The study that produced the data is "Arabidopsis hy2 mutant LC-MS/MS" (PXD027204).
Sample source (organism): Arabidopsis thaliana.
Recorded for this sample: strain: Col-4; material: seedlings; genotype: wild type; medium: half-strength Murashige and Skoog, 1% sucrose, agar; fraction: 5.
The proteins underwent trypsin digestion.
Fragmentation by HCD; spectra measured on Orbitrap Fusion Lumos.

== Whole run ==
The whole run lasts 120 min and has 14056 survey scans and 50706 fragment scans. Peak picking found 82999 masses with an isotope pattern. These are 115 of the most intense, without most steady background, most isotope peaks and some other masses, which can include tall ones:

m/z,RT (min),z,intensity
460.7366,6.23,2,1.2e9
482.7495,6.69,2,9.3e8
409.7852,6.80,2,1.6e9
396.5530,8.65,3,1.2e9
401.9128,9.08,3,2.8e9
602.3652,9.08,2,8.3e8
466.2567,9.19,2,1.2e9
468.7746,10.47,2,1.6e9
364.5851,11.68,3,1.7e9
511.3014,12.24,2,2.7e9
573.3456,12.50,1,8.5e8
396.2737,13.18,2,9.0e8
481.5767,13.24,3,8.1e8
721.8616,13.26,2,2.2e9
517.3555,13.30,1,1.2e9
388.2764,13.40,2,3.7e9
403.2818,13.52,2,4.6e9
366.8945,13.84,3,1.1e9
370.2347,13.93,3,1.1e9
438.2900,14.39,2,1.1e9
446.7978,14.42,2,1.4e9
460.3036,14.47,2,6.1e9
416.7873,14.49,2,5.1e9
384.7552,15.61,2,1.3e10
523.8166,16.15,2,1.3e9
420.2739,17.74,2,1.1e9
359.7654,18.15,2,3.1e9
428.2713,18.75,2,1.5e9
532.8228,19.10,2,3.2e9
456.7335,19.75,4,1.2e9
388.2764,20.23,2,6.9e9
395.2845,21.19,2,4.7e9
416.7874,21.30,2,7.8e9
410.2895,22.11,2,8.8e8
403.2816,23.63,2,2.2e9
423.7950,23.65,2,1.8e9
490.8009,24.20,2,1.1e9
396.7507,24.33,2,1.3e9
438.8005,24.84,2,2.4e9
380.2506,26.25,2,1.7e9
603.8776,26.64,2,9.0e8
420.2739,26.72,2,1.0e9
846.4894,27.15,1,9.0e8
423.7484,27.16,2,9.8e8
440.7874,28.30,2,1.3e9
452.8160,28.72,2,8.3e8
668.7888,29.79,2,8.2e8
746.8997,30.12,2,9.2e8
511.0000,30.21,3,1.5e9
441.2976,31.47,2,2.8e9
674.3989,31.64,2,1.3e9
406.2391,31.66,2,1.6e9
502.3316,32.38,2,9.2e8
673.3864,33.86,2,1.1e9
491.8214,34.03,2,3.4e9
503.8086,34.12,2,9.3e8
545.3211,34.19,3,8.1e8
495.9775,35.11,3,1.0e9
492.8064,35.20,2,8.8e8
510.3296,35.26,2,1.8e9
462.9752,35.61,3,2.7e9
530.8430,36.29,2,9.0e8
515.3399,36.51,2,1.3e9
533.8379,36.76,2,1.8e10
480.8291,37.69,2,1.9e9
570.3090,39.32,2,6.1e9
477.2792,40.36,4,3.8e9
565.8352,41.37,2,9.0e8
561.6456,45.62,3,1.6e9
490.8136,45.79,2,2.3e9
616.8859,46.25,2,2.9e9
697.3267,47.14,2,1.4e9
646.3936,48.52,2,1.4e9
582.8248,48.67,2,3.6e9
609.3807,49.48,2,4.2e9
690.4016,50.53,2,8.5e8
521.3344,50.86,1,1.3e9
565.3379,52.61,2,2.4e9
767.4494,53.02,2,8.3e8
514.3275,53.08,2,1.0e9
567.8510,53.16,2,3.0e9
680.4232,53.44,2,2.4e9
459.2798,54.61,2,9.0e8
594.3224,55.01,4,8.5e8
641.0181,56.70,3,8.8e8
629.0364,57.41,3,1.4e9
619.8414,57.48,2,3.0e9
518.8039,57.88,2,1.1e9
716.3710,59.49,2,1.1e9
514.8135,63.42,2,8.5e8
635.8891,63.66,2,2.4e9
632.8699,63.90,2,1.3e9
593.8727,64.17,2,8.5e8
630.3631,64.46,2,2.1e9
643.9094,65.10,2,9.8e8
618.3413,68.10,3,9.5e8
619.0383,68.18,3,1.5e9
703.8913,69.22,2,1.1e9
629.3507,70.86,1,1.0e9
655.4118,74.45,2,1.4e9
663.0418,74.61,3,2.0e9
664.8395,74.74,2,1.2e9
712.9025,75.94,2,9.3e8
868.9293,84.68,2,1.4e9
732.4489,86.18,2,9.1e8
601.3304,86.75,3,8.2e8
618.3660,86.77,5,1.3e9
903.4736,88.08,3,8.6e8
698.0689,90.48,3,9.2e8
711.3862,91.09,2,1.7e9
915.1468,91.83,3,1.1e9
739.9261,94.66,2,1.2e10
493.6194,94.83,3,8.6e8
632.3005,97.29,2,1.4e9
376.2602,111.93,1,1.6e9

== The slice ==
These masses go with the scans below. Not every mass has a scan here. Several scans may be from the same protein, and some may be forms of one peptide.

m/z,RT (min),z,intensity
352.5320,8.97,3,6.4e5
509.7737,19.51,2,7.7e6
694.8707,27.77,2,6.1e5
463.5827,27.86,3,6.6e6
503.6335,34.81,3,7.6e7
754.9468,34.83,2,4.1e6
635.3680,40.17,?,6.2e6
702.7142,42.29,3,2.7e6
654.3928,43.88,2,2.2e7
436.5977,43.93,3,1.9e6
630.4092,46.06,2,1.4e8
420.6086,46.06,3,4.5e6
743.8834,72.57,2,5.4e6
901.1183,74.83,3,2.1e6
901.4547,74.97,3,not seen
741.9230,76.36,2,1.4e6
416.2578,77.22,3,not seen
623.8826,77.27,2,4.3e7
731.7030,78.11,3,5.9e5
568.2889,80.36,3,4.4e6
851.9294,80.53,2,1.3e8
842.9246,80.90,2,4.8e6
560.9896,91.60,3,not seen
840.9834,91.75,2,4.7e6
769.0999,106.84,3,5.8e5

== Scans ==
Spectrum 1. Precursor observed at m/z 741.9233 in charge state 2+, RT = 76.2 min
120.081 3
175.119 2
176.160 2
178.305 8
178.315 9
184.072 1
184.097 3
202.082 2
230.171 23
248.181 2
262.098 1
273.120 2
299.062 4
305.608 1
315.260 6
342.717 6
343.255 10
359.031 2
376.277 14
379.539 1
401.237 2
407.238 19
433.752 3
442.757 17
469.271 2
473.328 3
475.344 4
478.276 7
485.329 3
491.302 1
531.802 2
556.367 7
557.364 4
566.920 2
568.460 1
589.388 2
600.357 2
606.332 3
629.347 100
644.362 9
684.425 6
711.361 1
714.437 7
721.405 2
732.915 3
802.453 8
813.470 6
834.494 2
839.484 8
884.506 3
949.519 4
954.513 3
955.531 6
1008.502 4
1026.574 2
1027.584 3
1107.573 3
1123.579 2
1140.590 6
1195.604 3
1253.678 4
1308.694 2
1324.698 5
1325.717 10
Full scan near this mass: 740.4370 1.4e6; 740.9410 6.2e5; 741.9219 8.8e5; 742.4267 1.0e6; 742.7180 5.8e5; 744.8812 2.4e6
Proposed peptides: {"(tmt)-IWDSYNVK(tmt)": 0.99}
From: T-complex protein 1 subunit gamma (CCT3, Q84WV1)
Fragment matches:
intact tag	230.171
a(1)	315.260
b(1)	343.255
y(1)	376.277
y(2)	475.344
y(3)	589.388
b(3)	644.362
prec-18^2+	732.915
y(5)	839.484
y(6)	954.513
b(6)	1008.502
b(7)	1107.573
y(7)	1140.590

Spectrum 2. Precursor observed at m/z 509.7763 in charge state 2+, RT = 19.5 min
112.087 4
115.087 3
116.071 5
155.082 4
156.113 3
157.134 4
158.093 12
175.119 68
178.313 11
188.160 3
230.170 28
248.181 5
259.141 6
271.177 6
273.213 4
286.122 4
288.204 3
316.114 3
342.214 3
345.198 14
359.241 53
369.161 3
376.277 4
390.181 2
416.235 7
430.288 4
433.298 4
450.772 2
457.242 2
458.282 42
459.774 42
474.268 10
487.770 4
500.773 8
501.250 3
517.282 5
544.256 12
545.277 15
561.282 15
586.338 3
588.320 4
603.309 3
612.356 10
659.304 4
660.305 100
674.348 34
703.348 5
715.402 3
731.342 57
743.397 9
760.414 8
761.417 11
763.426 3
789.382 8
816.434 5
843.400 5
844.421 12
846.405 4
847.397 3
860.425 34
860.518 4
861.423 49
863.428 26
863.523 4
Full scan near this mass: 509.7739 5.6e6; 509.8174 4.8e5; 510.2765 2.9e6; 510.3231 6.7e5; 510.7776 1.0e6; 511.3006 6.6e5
Proposed peptides: {"(tmt)-DAEDAIR": 0.90}
From: Serine/arginine-rich splicing factor RS40 (RS40, P92965) (or a close relative)
Fragment matches:
imm R-17	112.087
y(1)-17	158.093
y(1)	175.119
intact tag	230.170
y(2)-17	271.177
y(2)	288.204
internal-AED	316.114
y(3)-17	342.214
b(1)	345.198
y(3)	359.241
b(2)	416.235
y(4)-17	457.242
y(4)	474.268
prec-18^2+	500.773
a(3)	517.282
b(3)	545.277
y(5)	603.309
b(4)	660.305
y(6)	674.348
a(5)	703.348
b(5)	731.342
a(6)	816.434
b(6)	844.421

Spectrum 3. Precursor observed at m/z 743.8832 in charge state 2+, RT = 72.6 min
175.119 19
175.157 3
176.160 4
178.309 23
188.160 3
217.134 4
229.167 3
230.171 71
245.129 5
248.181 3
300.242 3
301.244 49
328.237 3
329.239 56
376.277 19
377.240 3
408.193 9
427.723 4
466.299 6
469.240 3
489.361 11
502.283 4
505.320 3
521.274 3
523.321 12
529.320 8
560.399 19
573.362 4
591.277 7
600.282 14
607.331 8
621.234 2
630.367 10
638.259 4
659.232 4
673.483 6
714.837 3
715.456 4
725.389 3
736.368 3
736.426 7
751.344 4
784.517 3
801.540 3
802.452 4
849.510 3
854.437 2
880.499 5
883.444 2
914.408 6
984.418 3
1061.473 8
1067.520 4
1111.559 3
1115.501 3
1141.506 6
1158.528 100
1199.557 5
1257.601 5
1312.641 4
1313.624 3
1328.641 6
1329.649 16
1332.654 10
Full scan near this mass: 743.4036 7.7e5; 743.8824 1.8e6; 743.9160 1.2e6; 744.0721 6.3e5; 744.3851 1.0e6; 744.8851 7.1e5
Proposed peptides: {"(tmt)-VPFYITC(cam)SDR": 0.99}
From: Calmodulin-binding transcription activator 2 (CAMTA2, Q6NPP4)
Fragment matches:
y(1)	175.119
internal-PF-28	217.134
intact tag	230.171
internal-PF	245.129
a(1)	301.244
b(1)	329.239
internal-PFY	408.193
internal-PFYI	521.274
b(3)	573.362
y(5)-17	621.234
y(5)	638.259
b(4)	736.426
y(6)	751.344
b(5)	849.510
y(7)	914.408
y(8)	1061.473
y(9)-17	1141.506
y(9)	1158.528
b(9)	1312.641
Likely co-fragmented peptide: (tmt)-VYDEFVEK(tmt)/2 at m/z 743.91, with y(1) 376.277, y(2) 505.320, b(3) 607.331, y(5) 880.499, b(5) 883.444, b(7) 1111.559

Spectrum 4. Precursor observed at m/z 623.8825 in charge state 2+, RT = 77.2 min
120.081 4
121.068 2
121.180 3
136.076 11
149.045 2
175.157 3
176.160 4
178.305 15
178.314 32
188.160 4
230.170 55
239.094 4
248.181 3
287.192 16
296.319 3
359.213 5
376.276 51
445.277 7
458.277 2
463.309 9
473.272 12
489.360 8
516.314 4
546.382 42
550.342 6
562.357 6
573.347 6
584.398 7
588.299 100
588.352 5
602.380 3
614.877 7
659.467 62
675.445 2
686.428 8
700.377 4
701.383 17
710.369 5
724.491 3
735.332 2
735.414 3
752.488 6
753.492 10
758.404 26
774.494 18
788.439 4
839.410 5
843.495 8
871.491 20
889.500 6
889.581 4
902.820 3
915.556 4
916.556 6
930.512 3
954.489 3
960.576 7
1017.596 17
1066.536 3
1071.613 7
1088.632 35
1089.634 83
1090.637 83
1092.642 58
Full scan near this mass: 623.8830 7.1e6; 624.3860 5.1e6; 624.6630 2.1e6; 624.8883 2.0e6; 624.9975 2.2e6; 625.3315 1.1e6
Proposed peptides: {"(tmt)-GWDLGIK(tmt)": 0.65, "(tmt)-GWDIGIK(tmt)": 0.35}
From: peptidylprolyl isomerase (AT9943_LOCUS21644, A0A7G2FII8) (or a close relative)
Fragment matches (first sequence):
intact tag	230.170
b(1)	287.192
y(1)	376.276
a(2)	445.277
b(2)	473.272
y(2)	489.360
y(3)	546.382
b(3)	588.299
prec-18^2+	614.877
y(4)	659.467
b(4)	701.383
b(5)	758.404
y(5)	774.494
a(6)	843.495
b(6)	871.491
y(6)	960.576
Likely co-fragmented peptide: (tmt)-LIGAPAYIEC(cam)SSK(tmt)/3 at m/z 623.02, with y(2) 463.309, y(3) 550.342, b(4) 584.398, y(4) 710.369, b(6) 752.488, y(5) 839.410, b(7) 915.556

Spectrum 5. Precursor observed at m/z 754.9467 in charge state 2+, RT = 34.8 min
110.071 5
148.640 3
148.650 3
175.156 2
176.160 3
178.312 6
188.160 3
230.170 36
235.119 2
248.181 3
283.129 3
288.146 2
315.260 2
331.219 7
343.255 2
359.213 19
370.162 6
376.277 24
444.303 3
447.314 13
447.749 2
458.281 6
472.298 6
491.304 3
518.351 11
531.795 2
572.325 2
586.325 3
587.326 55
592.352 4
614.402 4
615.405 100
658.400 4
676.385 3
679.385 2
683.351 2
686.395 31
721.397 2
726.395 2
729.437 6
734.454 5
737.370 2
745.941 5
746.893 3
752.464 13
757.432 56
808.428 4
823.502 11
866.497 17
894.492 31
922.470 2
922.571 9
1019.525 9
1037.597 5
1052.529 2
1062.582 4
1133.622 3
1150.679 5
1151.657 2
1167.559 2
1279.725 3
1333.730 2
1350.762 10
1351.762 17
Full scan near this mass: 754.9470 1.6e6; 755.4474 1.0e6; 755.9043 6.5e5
Proposed peptides: {"(tmt)-ELDVAHPAAK(tmt)": 0.99}
From: T-complex protein 1 subunit gamma (CCT3, Q84WV1)
Fragment matches:
imm H	110.071
intact tag	230.170
internal-HP	235.119
a(1)	331.219
b(1)	359.213
y(1)	376.277
a(2)	444.303
y(2)	447.314
b(6)^2+	447.749
b(2)	472.298
y(3)	518.351
b(8)^2+	531.795
b(3)	587.326
y(4)	615.405
a(4)	658.400
b(4)	686.395
a(5)	729.437
prec-18^2+	745.941
y(5)	752.464
b(5)	757.432
y(6)	823.502
a(6)	866.497
b(6)	894.492
y(7)	922.571
y(8)	1037.597
b(8)	1062.582
b(9)	1133.622
y(9)	1150.679

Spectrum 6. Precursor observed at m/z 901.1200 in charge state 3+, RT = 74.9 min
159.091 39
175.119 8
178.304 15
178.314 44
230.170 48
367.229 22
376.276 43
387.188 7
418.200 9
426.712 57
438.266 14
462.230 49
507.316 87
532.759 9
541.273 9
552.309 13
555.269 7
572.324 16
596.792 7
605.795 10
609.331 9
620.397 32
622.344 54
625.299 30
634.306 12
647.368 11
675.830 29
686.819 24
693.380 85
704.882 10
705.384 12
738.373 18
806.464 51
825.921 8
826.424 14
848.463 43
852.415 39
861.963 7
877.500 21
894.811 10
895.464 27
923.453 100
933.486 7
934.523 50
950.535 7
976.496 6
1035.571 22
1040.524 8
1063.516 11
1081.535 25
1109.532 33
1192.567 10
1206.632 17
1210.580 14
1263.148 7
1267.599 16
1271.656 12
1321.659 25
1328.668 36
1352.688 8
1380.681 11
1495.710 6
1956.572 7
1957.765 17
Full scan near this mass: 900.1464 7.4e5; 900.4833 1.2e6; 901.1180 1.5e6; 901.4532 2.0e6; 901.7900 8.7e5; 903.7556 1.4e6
Proposed peptides: {"(tmt)-HANGENAWTGIDGNTGAIADMK(tmt)": 0.99}
From: T-complex protein 1 subunit gamma (CCT3, Q84WV1)
Fragment matches:
imm W	159.091
intact tag	230.170
b(1)	367.229
y(1)	376.276
internal-TGID	387.188
b(6)-17^2+	418.200
b(6)^2+	426.712
b(2)	438.266
b(7)^2+	462.230
y(2)	507.316
b(3)	552.309
b(8)^2+	555.269
b(9)-18^2+	596.792
b(9)^2+	605.795
b(4)	609.331
y(3)	622.344
b(10)-18^2+	625.299
b(10)^2+	634.306
y(4)	693.380
b(5)	738.373
y(5)	806.464
b(6)	852.415
y(6)	877.500
a(7)	895.464
b(7)	923.453
y(7)	934.523
y(8)	1035.571
a(8)	1081.535
b(8)	1109.532
b(9)-18	1192.567
y(10)	1206.632
b(9)	1210.580
b(10)	1267.599
y(11)	1321.659
a(11)	1352.688
b(11)	1380.681
b(12)	1495.710

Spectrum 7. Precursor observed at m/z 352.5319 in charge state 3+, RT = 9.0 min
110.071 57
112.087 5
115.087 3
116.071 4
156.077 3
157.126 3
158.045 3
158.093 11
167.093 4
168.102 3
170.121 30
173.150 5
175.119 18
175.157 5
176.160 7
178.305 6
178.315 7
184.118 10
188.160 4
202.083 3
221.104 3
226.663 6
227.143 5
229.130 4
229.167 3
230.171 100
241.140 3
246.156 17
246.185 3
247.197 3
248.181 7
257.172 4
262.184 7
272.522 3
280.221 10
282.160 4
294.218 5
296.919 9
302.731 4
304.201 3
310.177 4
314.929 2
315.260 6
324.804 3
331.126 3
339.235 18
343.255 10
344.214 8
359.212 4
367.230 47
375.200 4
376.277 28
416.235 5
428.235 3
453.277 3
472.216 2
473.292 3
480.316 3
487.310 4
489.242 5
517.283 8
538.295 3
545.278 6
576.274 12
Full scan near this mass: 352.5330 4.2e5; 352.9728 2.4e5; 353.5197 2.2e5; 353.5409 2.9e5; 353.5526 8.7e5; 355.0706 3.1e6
Proposed peptides: {"(tmt)-HLSNEAR": 0.99}
From: DNA topoisomerase 3-beta (At2g32000, F4ISQ7)
Fragment matches:
imm H	110.071
imm R-17	112.087
y(1)-17	158.093
y(1)	175.119
b(1)^2+	184.118
y(2)-17	229.130
intact tag	230.171
y(2)	246.156
internal-SNE	331.126
a(1)	339.235
b(1)	367.230
y(3)	375.200
y(4)-17	472.216
b(2)	480.316
y(4)	489.242
y(5)	576.274

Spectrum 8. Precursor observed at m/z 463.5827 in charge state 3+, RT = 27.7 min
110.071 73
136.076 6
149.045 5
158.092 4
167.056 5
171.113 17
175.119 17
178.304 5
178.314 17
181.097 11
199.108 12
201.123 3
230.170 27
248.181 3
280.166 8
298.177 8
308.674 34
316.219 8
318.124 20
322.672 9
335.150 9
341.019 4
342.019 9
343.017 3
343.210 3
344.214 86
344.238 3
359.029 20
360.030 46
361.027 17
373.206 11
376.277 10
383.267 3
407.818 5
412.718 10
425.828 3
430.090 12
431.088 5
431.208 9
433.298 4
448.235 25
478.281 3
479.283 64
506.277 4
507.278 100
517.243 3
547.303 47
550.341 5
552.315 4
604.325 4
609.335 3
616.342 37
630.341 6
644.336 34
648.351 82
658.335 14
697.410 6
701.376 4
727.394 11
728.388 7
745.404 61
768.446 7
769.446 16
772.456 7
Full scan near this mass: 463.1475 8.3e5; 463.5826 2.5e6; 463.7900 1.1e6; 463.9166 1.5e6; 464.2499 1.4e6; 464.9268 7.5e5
Proposed peptides: {"(tmt)-NYHPTVIC(cam)R": 0.99}
From: T-complex protein 1 subunit gamma (CCT3, Q84WV1)
Fragment matches:
imm H	110.071
imm Y	136.076
y(1)-17	158.092
internal-PT-28	171.113
y(1)	175.119
internal-PT-18	181.097
internal-PT	199.108
internal-TV	201.123
intact tag	230.170
internal-PTV-18	280.166
internal-PTV	298.177
a(1)	316.219
y(2)-17	318.124
b(3)^2+	322.672
y(2)	335.150
b(1)	344.214
y(6)^2+	373.206
b(5)-18^2+	412.718
y(3)-17	431.208
y(3)	448.235
a(2)	479.283
b(2)	507.278
y(4)	547.303
a(3)	616.342
y(5)-18	630.341
b(3)	644.336
y(5)	648.351
y(6)-18	727.394
y(6)	745.404

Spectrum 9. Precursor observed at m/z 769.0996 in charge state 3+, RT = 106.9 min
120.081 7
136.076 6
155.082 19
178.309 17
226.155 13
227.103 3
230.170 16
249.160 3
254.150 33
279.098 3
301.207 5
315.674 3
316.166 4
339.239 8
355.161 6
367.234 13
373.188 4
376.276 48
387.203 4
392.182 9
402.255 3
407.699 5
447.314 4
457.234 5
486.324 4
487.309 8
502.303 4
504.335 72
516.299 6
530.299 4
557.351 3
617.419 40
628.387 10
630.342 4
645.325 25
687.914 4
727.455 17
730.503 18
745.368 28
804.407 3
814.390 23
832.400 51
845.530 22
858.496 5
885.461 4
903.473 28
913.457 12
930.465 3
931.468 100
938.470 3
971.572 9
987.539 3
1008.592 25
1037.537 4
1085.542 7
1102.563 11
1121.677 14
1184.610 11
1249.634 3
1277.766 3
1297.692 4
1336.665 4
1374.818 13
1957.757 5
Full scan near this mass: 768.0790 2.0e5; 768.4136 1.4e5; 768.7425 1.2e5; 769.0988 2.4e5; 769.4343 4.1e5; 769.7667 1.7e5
Proposed peptides: {"(tmt)-ATNNDSVPGVLYDLLQK(tmt)": 0.99}
From: Microtubule-associated protein 70-4 (MAP70.4, Q9LQU7)
Fragment matches:
imm Y	136.076
internal-PG	155.082
intact tag	230.170
internal-VPG	254.150
internal-YD	279.098
b(1)	301.207
internal-PGVL	367.234
y(1)	376.276
internal-LYD	392.182
b(2)	402.255
y(2)-18	486.324
y(2)-17	487.309
y(2)	504.335
b(3)	516.299
internal-PGVLY	530.299
y(3)	617.419
b(4)	630.342
internal-PGVLYD	645.325
y(10)^2+	687.914
y(4)	730.503
b(5)	745.368
a(6)	804.407
b(6)-18	814.390
b(6)	832.400
y(5)	845.530
a(7)	903.473
b(7)-18	913.457
b(7)	931.468
y(6)	1008.592
b(9)	1085.542
y(7)	1121.677
b(10)	1184.610
y(9)	1277.766
b(11)	1297.692
y(10)	1374.818
Likely co-fragmented peptide: (tmt)-DVLAVMEDFSPEQLGAK(tmt)/3 at m/z 769.75, with y(2) 447.314, b(3) 557.351, b(4) 628.387, b(5) 727.455, b(6) 858.496, y(7) 971.572, b(7) 987.539, b(8) 1102.563, b(9) 1249.634, b(10) 1336.665

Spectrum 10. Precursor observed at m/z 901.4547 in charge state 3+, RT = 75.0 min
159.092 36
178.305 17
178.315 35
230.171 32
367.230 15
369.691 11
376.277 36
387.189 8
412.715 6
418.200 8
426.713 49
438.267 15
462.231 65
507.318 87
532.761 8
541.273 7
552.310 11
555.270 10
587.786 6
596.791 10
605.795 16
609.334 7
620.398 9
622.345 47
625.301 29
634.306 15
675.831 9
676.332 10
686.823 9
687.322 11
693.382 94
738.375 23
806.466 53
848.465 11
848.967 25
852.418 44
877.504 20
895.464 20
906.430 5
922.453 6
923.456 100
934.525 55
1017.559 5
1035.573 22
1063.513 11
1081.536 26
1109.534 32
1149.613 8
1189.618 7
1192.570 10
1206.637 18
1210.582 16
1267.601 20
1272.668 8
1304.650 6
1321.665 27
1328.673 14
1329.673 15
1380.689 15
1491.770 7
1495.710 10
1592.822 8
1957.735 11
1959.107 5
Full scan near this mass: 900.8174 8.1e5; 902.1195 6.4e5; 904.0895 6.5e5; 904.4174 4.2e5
Proposed peptides: {"(tmt)-HANGENAWTGIDGNTGAIADMK(tmt) with an M+1 precursor": 0.99}
From: T-complex protein 1 subunit gamma (CCT3, Q84WV1)
Fragment matches:
imm W	159.092
intact tag	230.171
b(1)	367.230
b(5)^2+	369.691
y(1)	376.277
internal-TGID	387.189
b(6)-17^2+	418.200
b(6)^2+	426.713
b(2)	438.267
b(7)^2+	462.231
y(2)	507.318
b(3)	552.310
b(8)^2+	555.270
b(9)-18^2+	596.791
b(9)^2+	605.795
b(4)	609.334
y(3)	622.345
b(10)-18^2+	625.301
b(10)^2+	634.306
y(4)	693.382
b(5)	738.375
y(5)	806.466
b(6)	852.418
y(6)	877.504
a(7)	895.464
b(7)-17	906.430
b(7)	923.456
y(7)	934.525
y(8)-18	1017.559
y(8)	1035.573
a(8)	1081.536
b(8)	1109.534
y(9)	1149.613
y(10)-17	1189.618
b(9)-18	1192.570
y(10)	1206.637
b(9)	1210.582
b(10)	1267.601
y(11)-17	1304.650
y(11)	1321.665
b(11)	1380.689
y(13)	1491.770
b(12)	1495.710
y(14)	1592.822

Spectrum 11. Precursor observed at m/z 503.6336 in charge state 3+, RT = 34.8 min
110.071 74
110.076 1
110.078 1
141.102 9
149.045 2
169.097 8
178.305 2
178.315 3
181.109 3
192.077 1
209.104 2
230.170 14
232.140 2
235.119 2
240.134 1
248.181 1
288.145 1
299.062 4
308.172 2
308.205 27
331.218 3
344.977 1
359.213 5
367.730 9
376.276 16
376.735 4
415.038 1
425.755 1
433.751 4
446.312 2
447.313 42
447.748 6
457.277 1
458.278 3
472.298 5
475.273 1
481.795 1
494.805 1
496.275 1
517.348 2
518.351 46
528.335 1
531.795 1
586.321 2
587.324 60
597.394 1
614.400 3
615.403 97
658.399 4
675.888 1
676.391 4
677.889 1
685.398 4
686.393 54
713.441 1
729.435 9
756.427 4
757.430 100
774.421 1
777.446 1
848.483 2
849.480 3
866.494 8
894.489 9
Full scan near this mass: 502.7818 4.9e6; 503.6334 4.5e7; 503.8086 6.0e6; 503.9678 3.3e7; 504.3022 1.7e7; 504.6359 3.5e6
Same neutral mass as scan 5, in a different charge state and at about the same time. The peaks in common include that scan's b(5), b(6), b(6)^2+, b(8)^2+, y(1), y(2), y(3) and y(4).
Proposed peptides: {"(tmt)-ELDVAHPAAK(tmt)": 0.99}
From: T-complex protein 1 subunit gamma (CCT3, Q84WV1)
Fragment matches:
imm H	110.071
internal-PA-28	141.102
internal-PA	169.097
internal-AH-28	181.109
internal-AH	209.104
intact tag	230.170
internal-HP	235.119
internal-PAA	240.134
internal-VAH	308.172
y(4)^2+	308.205
a(1)	331.218
b(1)	359.213
y(1)	376.276
y(5)^2+	376.735
y(2)	447.313
b(6)^2+	447.748
b(2)	472.298
b(7)^2+	496.275
y(3)	518.351
b(8)^2+	531.795
b(3)	587.324
y(4)-18	597.394
y(4)	615.403
a(4)	658.399
b(4)	686.393
a(5)	729.435
b(5)	757.430
a(6)	866.494
b(6)	894.489

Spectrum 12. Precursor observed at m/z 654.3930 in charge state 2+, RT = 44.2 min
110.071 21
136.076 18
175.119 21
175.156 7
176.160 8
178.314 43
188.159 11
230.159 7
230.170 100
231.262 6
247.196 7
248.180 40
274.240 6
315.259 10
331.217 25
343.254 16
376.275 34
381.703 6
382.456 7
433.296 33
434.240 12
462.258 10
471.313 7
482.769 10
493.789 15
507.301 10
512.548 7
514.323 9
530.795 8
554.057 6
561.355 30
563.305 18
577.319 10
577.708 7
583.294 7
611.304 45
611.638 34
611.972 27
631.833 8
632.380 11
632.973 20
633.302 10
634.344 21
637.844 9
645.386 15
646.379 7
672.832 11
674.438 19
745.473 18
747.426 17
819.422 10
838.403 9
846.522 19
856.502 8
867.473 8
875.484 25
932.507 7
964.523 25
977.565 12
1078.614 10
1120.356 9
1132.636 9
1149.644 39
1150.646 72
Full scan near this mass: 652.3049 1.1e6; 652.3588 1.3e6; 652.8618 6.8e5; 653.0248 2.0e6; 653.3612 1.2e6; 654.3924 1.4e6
Proposed peptides: {"(tmt)-TMTALQGK(tmt)": 0.99}
From: T-complex protein 1 subunit gamma (CCT3, Q84WV1)
Fragment matches:
intact tag	230.170
b(1)	331.217
y(1)	376.275
y(2)	433.296
b(2)	462.258
y(3)	561.355
b(3)	563.305
b(4)	634.344
prec-18^2+	645.386
y(4)	674.438
y(5)	745.473
b(5)	747.426
y(6)	846.522
b(6)	875.484
b(7)	932.507
y(7)	977.565

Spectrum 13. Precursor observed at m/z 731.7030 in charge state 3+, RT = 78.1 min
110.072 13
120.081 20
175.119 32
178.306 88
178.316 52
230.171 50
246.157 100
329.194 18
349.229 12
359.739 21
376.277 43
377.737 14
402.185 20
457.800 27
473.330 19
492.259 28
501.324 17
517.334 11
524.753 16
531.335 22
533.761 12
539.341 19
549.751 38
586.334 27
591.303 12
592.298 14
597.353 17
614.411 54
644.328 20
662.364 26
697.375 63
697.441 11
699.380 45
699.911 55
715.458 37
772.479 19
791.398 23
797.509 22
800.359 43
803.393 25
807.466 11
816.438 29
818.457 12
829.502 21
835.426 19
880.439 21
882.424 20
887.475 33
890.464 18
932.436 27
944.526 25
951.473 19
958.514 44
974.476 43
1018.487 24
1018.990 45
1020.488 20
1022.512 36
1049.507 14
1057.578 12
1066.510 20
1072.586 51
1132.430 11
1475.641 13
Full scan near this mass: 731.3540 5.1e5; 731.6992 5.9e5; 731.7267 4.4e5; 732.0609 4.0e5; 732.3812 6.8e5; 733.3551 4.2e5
Proposed peptides: {"(tmt)-MK(tmt)PVFC(cam)GN(deam)FEYDAR": 0.99}
From: Serine/arginine-rich splicing factor RS40 (RS40, P92965) (or a close relative)
Fragment matches:
imm F	120.081
y(1)	175.119
intact tag	230.171
y(2)	246.157
b(2)^2+	359.739
b(4)^2+	457.800
b(5)^2+	531.335
b(8)^2+	697.375
b(3)-18	797.509
y(6)	800.359
b(10)^2+	835.426
b(12)^2+	974.476
y(9)	1132.430
y(12)	1475.641

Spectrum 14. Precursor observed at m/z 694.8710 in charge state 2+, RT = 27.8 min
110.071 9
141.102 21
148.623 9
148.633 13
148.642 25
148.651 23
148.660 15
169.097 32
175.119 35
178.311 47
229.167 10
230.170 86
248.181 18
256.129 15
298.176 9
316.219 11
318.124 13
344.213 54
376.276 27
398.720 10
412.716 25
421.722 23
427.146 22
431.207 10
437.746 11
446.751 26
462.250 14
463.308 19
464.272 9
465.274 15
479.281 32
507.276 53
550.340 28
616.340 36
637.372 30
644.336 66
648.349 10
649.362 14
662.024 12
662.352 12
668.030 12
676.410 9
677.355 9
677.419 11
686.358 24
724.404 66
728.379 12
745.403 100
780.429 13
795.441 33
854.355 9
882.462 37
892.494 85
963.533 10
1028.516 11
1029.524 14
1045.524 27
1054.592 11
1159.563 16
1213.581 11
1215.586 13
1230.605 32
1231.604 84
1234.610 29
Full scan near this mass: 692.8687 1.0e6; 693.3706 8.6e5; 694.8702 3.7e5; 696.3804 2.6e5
The same neutral mass as scan 8, in a different charge state and at about the same time. Recurring here: scan 8's b(1), b(2), b(3), y(1), y(5) and y(6).
Proposed peptides: {"(tmt)-NYHPTVIC(cam)R": 0.99}
From: T-complex protein 1 subunit gamma (CCT3, Q84WV1)
Fragment matches:
imm H	110.071
y(1)	175.119
intact tag	230.170
internal-PTV	298.176
a(1)	316.219
y(2)-17	318.124
b(1)	344.213
b(5)-18^2+	412.716
b(5)^2+	421.722
y(3)-17	431.207
b(6)-18^2+	462.250
a(2)	479.281
b(2)	507.276
a(3)	616.340
b(3)	644.336
y(5)	648.349
prec-17^2+	686.358
y(6)-17	728.379
y(6)	745.403
y(7)	882.462
y(8)	1045.524
b(7)	1054.592

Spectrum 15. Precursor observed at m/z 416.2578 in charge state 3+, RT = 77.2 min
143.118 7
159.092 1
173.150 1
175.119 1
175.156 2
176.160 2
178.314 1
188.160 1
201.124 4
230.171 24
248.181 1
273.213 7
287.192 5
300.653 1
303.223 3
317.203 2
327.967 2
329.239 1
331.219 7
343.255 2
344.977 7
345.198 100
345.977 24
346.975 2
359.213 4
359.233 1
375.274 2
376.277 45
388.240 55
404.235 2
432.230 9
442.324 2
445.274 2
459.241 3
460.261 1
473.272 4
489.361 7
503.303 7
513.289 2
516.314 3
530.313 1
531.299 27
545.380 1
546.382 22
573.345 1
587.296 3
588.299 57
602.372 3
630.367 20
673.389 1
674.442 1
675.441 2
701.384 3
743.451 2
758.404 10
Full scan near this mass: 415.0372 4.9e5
Proposed peptides: {"(tmt)-GWDLGIK(tmt)": 0.65, "(tmt)-GWDIGIK(tmt)": 0.35}
From: peptidylprolyl isomerase (AT9943_LOCUS21644, A0A7G2FII8) (or a close relative)
Fragment matches (first sequence):
imm W	159.092
intact tag	230.171
b(1)	287.192
y(1)	376.277
a(2)	445.274
b(2)	473.272
y(2)	489.361
y(3)	546.382
b(3)	588.299
a(4)	673.389
b(4)	701.384
b(5)	758.404

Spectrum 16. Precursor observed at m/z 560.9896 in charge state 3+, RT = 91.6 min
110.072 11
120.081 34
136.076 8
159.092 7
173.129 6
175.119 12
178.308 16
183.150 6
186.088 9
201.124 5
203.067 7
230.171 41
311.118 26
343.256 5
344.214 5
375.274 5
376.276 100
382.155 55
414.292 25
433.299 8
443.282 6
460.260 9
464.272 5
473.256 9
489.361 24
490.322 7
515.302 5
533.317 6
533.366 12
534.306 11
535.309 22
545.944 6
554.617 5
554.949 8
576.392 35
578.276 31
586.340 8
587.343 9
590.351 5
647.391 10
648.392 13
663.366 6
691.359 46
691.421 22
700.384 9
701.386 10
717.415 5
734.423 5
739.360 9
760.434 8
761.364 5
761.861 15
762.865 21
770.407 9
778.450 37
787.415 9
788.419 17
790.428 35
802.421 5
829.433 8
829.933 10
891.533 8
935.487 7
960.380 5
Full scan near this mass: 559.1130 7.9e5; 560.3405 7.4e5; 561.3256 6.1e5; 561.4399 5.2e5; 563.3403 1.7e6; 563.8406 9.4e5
Proposed peptides: {"(ac)-MHAPVLVLSDSLK(tmt)": 0.99}
From: T-complex protein 1 subunit gamma (CCT3, Q84WV1)
Fragment matches:
imm H	110.072
internal-LS-28	173.129
internal-LS	201.124
internal-SD	203.067
intact tag	230.171
b(2)	311.118
y(1)	376.276
b(3)	382.155
y(2)	489.361
y(3)	576.392
b(5)	578.276
a(6)	663.366
b(6)	691.359
y(4)	691.421
y(5)-18	760.434
y(5)	778.450
b(7)	790.428
y(6)	891.533

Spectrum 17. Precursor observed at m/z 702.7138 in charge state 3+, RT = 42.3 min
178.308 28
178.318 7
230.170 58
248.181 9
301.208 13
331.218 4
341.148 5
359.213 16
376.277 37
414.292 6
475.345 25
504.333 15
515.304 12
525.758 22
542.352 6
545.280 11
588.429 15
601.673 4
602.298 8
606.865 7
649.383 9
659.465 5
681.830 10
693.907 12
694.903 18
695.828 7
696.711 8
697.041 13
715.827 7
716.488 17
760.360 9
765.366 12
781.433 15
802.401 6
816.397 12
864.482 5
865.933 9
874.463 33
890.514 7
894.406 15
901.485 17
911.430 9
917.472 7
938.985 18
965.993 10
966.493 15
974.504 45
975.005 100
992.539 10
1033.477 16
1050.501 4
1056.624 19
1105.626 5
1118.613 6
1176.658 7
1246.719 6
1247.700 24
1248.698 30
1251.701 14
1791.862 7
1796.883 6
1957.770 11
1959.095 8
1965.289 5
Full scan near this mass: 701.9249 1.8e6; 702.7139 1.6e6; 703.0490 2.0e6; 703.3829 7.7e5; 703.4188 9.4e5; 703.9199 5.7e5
Proposed peptides: {"(tmt)-EGEGYERPNEGAIVK(tmt)": 0.99}
From: peptidylprolyl isomerase (AT9943_LOCUS21644, A0A7G2FII8)
Fragment matches:
intact tag	230.170
a(1)	331.218
internal-PNE	341.148
b(1)	359.213
y(1)	376.277
y(2)	475.345
b(7)^2+	525.758
b(3)	545.280
y(3)	588.429
b(4)	602.298
y(9)^2+	606.865
y(4)	659.465
b(10)^2+	695.828
prec-18^3+	696.711
prec-17^3+	697.041
b(11)-17^2+	715.827
y(5)	716.488
b(5)	765.366
y(12)^2+	781.433
b(13)^2+	816.397
b(14)^2+	865.933
y(14)^2+	874.463
b(6)	894.406
b(7)-17	1033.477
b(7)	1050.501
y(8)	1056.624
Likely co-fragmented peptide: (tmt)-ALQNTC(cam)LK(tmt)/2 at m/z 703.42, with b(2) 414.292, b(3) 542.352, y(5) 864.482, b(6) 917.472, y(6) 992.539, y(7) 1105.626

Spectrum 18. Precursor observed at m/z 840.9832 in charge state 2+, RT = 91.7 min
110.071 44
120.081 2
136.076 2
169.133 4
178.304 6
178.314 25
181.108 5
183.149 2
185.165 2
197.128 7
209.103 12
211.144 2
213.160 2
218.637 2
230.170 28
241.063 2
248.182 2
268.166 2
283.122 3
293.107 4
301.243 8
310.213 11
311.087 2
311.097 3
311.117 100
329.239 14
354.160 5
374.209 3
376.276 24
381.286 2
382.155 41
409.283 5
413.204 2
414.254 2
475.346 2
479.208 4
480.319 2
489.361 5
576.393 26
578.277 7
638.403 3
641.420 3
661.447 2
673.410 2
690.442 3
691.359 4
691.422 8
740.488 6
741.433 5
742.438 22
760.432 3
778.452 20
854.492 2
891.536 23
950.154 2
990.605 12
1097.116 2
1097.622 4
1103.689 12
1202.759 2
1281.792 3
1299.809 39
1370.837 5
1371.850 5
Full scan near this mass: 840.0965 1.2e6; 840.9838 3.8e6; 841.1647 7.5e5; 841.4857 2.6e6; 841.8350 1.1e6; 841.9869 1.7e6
The same neutral mass as scan 16, in a different charge state and at about the same time. Shared peaks include scan 16's b(5), b(6), y(1), y(2), y(3), y(4), y(5) and y(6).
Proposed peptides: {"(ac)-MHAPVLVLSDSLK(tmt)": 0.99}
From: T-complex protein 1 subunit gamma (CCT3, Q84WV1)
Fragment matches:
imm H	110.071
internal-PV-28	169.133
internal-HA-28	181.108
internal-VL-28	185.165
internal-PV	197.128
internal-HA	209.103
internal-VL	213.160
intact tag	230.170
internal-APV	268.166
a(2)	283.122
b(2)-18	293.107
internal-PVL	310.213
b(2)	311.117
a(3)	354.160
y(1)	376.276
b(3)	382.155
internal-PVLV	409.283
b(4)	479.208
y(2)	489.361
y(3)	576.393
b(5)	578.277
y(4)-18	673.410
b(6)	691.359
y(4)	691.422
y(5)	778.452
y(6)	891.536
y(7)	990.605
y(8)	1103.689
y(9)	1202.759
y(10)-18	1281.792
y(10)	1299.809
y(11)	1370.837
y(11) isotope	1371.850

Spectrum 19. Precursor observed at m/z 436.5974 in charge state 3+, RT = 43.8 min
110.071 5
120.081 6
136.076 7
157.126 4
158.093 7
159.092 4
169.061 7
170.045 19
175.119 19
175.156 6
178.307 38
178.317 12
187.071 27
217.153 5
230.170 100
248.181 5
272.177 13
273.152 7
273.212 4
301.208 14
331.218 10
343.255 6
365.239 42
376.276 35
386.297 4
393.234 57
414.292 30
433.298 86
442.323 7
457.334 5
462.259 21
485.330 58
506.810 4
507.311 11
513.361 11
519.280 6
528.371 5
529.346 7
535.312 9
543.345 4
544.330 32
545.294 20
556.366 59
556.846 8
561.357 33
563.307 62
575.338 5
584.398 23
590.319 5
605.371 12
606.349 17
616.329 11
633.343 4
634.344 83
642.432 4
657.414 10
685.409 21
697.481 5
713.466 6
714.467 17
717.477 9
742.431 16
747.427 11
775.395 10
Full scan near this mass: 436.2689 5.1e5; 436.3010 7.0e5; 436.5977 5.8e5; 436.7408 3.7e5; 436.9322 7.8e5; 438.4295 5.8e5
Same neutral mass as scan 12, in a different charge state and at about the same time. The peaks in common include that scan's b(1), b(2), b(3), b(4), b(5), y(1), y(2) and y(3).
Proposed peptides: {"(tmt)-TMTALQGK(tmt)": 0.99}
From: T-complex protein 1 subunit gamma (CCT3, Q84WV1)
Fragment matches:
y(2)^2+	217.153
intact tag	230.170
b(1)	331.218
y(1)	376.276
y(2)	433.298
b(2)	462.259
a(3)	535.312
y(3)-18	543.345
y(3)-17	544.330
b(3)-18	545.294
y(3)	561.357
b(3)	563.307
a(4)	606.349
b(4)-18	616.329
b(4)	634.344
y(4)-17	657.414
b(5)	747.427

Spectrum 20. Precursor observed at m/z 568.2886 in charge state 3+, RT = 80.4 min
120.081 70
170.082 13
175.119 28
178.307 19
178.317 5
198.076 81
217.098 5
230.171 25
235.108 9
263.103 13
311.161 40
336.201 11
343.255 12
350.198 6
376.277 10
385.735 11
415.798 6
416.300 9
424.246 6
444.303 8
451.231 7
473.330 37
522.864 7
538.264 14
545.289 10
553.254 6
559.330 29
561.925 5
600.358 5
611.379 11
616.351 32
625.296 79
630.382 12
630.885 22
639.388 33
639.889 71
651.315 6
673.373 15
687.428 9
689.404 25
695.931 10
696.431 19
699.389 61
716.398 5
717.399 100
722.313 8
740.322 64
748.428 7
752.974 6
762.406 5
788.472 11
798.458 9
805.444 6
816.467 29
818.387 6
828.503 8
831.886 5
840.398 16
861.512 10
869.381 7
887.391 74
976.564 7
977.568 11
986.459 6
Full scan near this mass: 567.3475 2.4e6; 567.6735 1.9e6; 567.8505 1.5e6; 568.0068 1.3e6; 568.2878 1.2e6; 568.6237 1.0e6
Proposed peptides: {"(tmt)-LTDGTVFDSSFER": 0.99}
From: peptidylprolyl isomerase (AT9943_LOCUS21644, A0A7G2FII8) (or a close relative)
Fragment matches:
imm F	120.081
y(1)	175.119
internal-SF-18	217.098
intact tag	230.171
internal-SF	235.108
internal-FD	263.103
b(1)	343.255
b(2)	444.303
y(3)	451.231
y(4)	538.264
b(3)	559.330
b(4)	616.351
y(5)	625.296
a(5)	689.404
b(5)-18	699.389
b(5)	717.399
y(6)-18	722.313
y(6)	740.322
a(6)	788.472
b(6)-18	798.458
b(6)	816.467
y(7)-18	869.381
y(7)	887.391
y(8)	986.459

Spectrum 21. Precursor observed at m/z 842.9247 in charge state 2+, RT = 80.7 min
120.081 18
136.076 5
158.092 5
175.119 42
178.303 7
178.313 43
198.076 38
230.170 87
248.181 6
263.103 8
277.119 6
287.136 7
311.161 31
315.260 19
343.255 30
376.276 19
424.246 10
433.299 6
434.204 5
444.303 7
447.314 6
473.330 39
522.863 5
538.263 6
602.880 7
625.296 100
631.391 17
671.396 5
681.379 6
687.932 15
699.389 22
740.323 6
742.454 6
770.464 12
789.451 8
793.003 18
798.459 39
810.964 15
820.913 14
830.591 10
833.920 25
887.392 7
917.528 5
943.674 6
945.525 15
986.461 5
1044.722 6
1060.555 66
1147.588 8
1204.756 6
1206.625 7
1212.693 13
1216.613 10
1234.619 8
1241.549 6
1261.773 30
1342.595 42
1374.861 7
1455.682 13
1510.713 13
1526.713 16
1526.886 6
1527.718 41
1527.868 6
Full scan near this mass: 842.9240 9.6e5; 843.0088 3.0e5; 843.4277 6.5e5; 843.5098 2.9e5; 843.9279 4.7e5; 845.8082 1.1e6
Compared with scan 20, the neutral mass is about 18.01 Da lighter. The peaks in common include scan 20's b(1), b(2), y(1), y(4), y(5), y(6), y(7) and y(8). Shifted by that mass: that scan's b(5) to 699.389, b(6) to 798.459.
Proposed peptides: {"(tmt)-LTD(-h2o)GTVFDSSFER": 0.55, "(tmt)-LTDGT(-h2o)VFDSSFER": 0.35}
From: peptidylprolyl isomerase (AT9943_LOCUS21644, A0A7G2FII8) (or a close relative)
Fragment matches (first sequence):
imm F	120.081
y(1)-17	158.092
y(1)	175.119
intact tag	230.170
internal-FD	263.103
internal-FE	277.119
y(2)-17	287.136
a(1)	315.260
b(1)	343.255
y(3)-17	434.204
b(2)	444.303
y(4)	538.263
y(5)	625.296
a(5)	671.396
b(5)-18	681.379
b(5)	699.389
y(6)	740.323
a(6)	770.464
b(6)	798.459
prec-18^2+	833.920
y(7)	887.392
a(7)	917.528
b(7)	945.525
y(8)	986.461
b(8)	1060.555
b(9)	1147.588
a(10)	1206.625
b(10)-18	1216.613
b(10)	1234.619
y(11)	1241.549
y(12)	1342.595

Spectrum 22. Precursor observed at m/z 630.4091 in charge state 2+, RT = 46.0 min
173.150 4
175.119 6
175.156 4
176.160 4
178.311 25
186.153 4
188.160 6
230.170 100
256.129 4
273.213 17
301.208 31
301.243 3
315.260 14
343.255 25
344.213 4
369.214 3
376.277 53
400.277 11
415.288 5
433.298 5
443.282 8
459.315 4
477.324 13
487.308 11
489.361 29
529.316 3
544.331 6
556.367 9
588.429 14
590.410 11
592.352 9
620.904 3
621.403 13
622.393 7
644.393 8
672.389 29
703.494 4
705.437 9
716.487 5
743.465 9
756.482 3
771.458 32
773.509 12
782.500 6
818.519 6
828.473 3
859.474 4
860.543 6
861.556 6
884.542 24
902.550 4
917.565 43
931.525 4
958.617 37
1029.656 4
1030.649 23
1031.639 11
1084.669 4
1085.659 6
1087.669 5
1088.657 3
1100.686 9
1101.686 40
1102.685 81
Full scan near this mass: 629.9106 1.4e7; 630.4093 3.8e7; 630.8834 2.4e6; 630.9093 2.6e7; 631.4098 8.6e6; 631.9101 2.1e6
Proposed peptides: {"(tmt)-LGSGQVIK(tmt)": 0.99}
From: peptidylprolyl isomerase (AT9943_LOCUS21644, A0A7G2FII8)
Fragment matches:
intact tag	230.170
a(1)	315.260
b(1)	343.255
y(1)	376.277
b(2)	400.277
a(3)	459.315
b(3)	487.308
y(2)	489.361
b(4)	544.331
y(3)	588.429
prec-18^2+	621.403
a(5)	644.393
b(5)	672.389
y(4)	716.487
a(6)	743.465
y(5)-17	756.482
b(6)	771.458
y(5)	773.509
y(6)	860.543
b(7)	884.542
y(7)	917.565
Likely co-fragmented peptide: (tmt)-APGTIITK(tmt)/2 at m/z 629.91, with y(2) 477.324, y(3) 590.410, y(4) 703.494, b(6) 782.500, y(7) 958.617

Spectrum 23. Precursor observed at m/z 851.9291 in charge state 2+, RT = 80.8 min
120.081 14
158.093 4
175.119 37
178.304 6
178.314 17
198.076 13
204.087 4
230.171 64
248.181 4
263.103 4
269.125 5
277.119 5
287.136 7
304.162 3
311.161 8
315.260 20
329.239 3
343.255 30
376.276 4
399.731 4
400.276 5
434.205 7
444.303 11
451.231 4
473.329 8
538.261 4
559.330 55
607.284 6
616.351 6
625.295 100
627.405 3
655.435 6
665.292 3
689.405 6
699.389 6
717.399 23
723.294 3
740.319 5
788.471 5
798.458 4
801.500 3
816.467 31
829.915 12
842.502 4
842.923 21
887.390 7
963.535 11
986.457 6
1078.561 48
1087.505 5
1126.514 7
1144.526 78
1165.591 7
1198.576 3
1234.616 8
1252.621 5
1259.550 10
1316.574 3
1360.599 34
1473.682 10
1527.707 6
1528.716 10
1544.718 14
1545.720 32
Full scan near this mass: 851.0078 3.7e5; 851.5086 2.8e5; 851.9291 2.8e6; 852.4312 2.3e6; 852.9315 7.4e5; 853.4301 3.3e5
The same neutral mass as scan 20, in a different charge state and at about the same time. The peaks in common include scan 20's b(6), y(1), y(3), y(4), y(5), y(6), y(7) and y(8).
Proposed peptides: {"(tmt)-LTDGTVFDSSFER": 0.99}
From: peptidylprolyl isomerase (AT9943_LOCUS21644, A0A7G2FII8) (or a close relative)
Fragment matches:
imm F	120.081
y(1)-17	158.093
y(1)	175.119
intact tag	230.171
internal-FD	263.103
internal-FE	277.119
y(2)-17	287.136
y(2)	304.162
a(1)	315.260
b(1)	343.255
y(3)-17	434.205
b(2)	444.303
y(3)	451.231
y(4)	538.261
b(3)	559.330
y(5)-18	607.284
b(4)	616.351
y(5)	625.295
a(5)	689.405
b(5)-18	699.389
b(5)	717.399
y(6)-17	723.294
y(6)	740.319
a(6)	788.471
b(6)-18	798.458
b(6)	816.467
prec-18^2+	842.923
y(7)	887.390
b(7)	963.535
y(8)	986.457
b(8)	1078.561
y(9)	1087.505
y(10)-18	1126.514
y(10)	1144.526
b(9)	1165.591
b(10)-18	1234.616
b(10)	1252.621
y(11)	1259.550
y(12)	1360.599

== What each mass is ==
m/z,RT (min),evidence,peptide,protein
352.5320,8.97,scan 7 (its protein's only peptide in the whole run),(tmt)-HLSNEAR,At2g32000 (rests on one peptide)
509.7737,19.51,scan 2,(tmt)-DAEDAIR,RS40 (or a close relative)
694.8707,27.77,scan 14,(tmt)-NYHPTVIC(cam)R,CCT3
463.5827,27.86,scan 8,(tmt)-NYHPTVIC(cam)R,CCT3
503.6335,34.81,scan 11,(tmt)-ELDVAHPAAK(tmt),CCT3
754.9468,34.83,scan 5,(tmt)-ELDVAHPAAK(tmt),CCT3
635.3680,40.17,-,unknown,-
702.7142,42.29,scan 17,(tmt)-EGEGYERPNEGAIVK(tmt),peptidylprolyl isomerase (A0A7G2FII8)
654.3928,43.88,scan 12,(tmt)-TMTALQGK(tmt),CCT3
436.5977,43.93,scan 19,(tmt)-TMTALQGK(tmt),CCT3
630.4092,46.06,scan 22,(tmt)-LGSGQVIK(tmt),peptidylprolyl isomerase (A0A7G2FII8)
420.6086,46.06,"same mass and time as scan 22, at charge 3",(tmt)-LGSGQVIK(tmt),peptidylprolyl isomerase (A0A7G2FII8)
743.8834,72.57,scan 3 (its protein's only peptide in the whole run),(tmt)-VPFYITC(cam)SDR,CAMTA2 (rests on one peptide)
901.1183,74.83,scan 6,(tmt)-HANGENAWTGIDGNTGAIADMK(tmt),CCT3
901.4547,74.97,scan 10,(tmt)-HANGENAWTGIDGNTGAIADMK(tmt) with an M+1 precursor,CCT3
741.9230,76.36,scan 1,(tmt)-IWDSYNVK(tmt),CCT3
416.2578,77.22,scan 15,(tmt)-GWDLGIK(tmt) (I or L uncertain),peptidylprolyl isomerase (A0A7G2FII8) (or a close relative)
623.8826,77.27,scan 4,(tmt)-GWDLGIK(tmt) (I or L uncertain),peptidylprolyl isomerase (A0A7G2FII8) (or a close relative)
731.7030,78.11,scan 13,(tmt)-MK(tmt)PVFC(cam)GN(deam)FEYDAR,RS40 (or a close relative)
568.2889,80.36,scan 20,(tmt)-LTDGTVFDSSFER,peptidylprolyl isomerase (A0A7G2FII8) (or a close relative)
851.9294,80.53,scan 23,(tmt)-LTDGTVFDSSFER,peptidylprolyl isomerase (A0A7G2FII8) (or a close relative)
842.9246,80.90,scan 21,(tmt)-LTD(-h2o)GTVFDSSFER (site uncertain),peptidylprolyl isomerase (A0A7G2FII8) (or a close relative)
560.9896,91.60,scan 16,(ac)-MHAPVLVLSDSLK(tmt),CCT3
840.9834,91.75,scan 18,(ac)-MHAPVLVLSDSLK(tmt),CCT3
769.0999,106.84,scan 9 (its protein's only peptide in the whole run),(tmt)-ATNNDSVPGVLYDLLQK(tmt),MAP70.4 (rests on one peptide)

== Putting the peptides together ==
- Scans 1, 5, 6, 8, 10, 11, 12, 14, 16, 18 and 19: 6 peptides of T-complex protein 1 subunit gamma (CCT3, Q84WV1). These scans cover residues 1-13, 67-76, 114-122, 462-491 and 495-502 of its 555 residues.
- Scans 2 and 13: 2 peptides of Serine/arginine-rich splicing factor RS40 (RS40, P92965). These scans cover residues 1-14 and 47-53 of its 350 residues. Each could also come from a close relative.
- Scans 4, 15, 17, 20, 21, 22 and 23: 4 peptides of peptidylprolyl isomerase (AT9943_LOCUS21644, A0A7G2FII8). These scans cover residues 63-75, 83-90, 504-510 and 689-703 of its 978 residues. 2 of the peptides could also come from a close relative.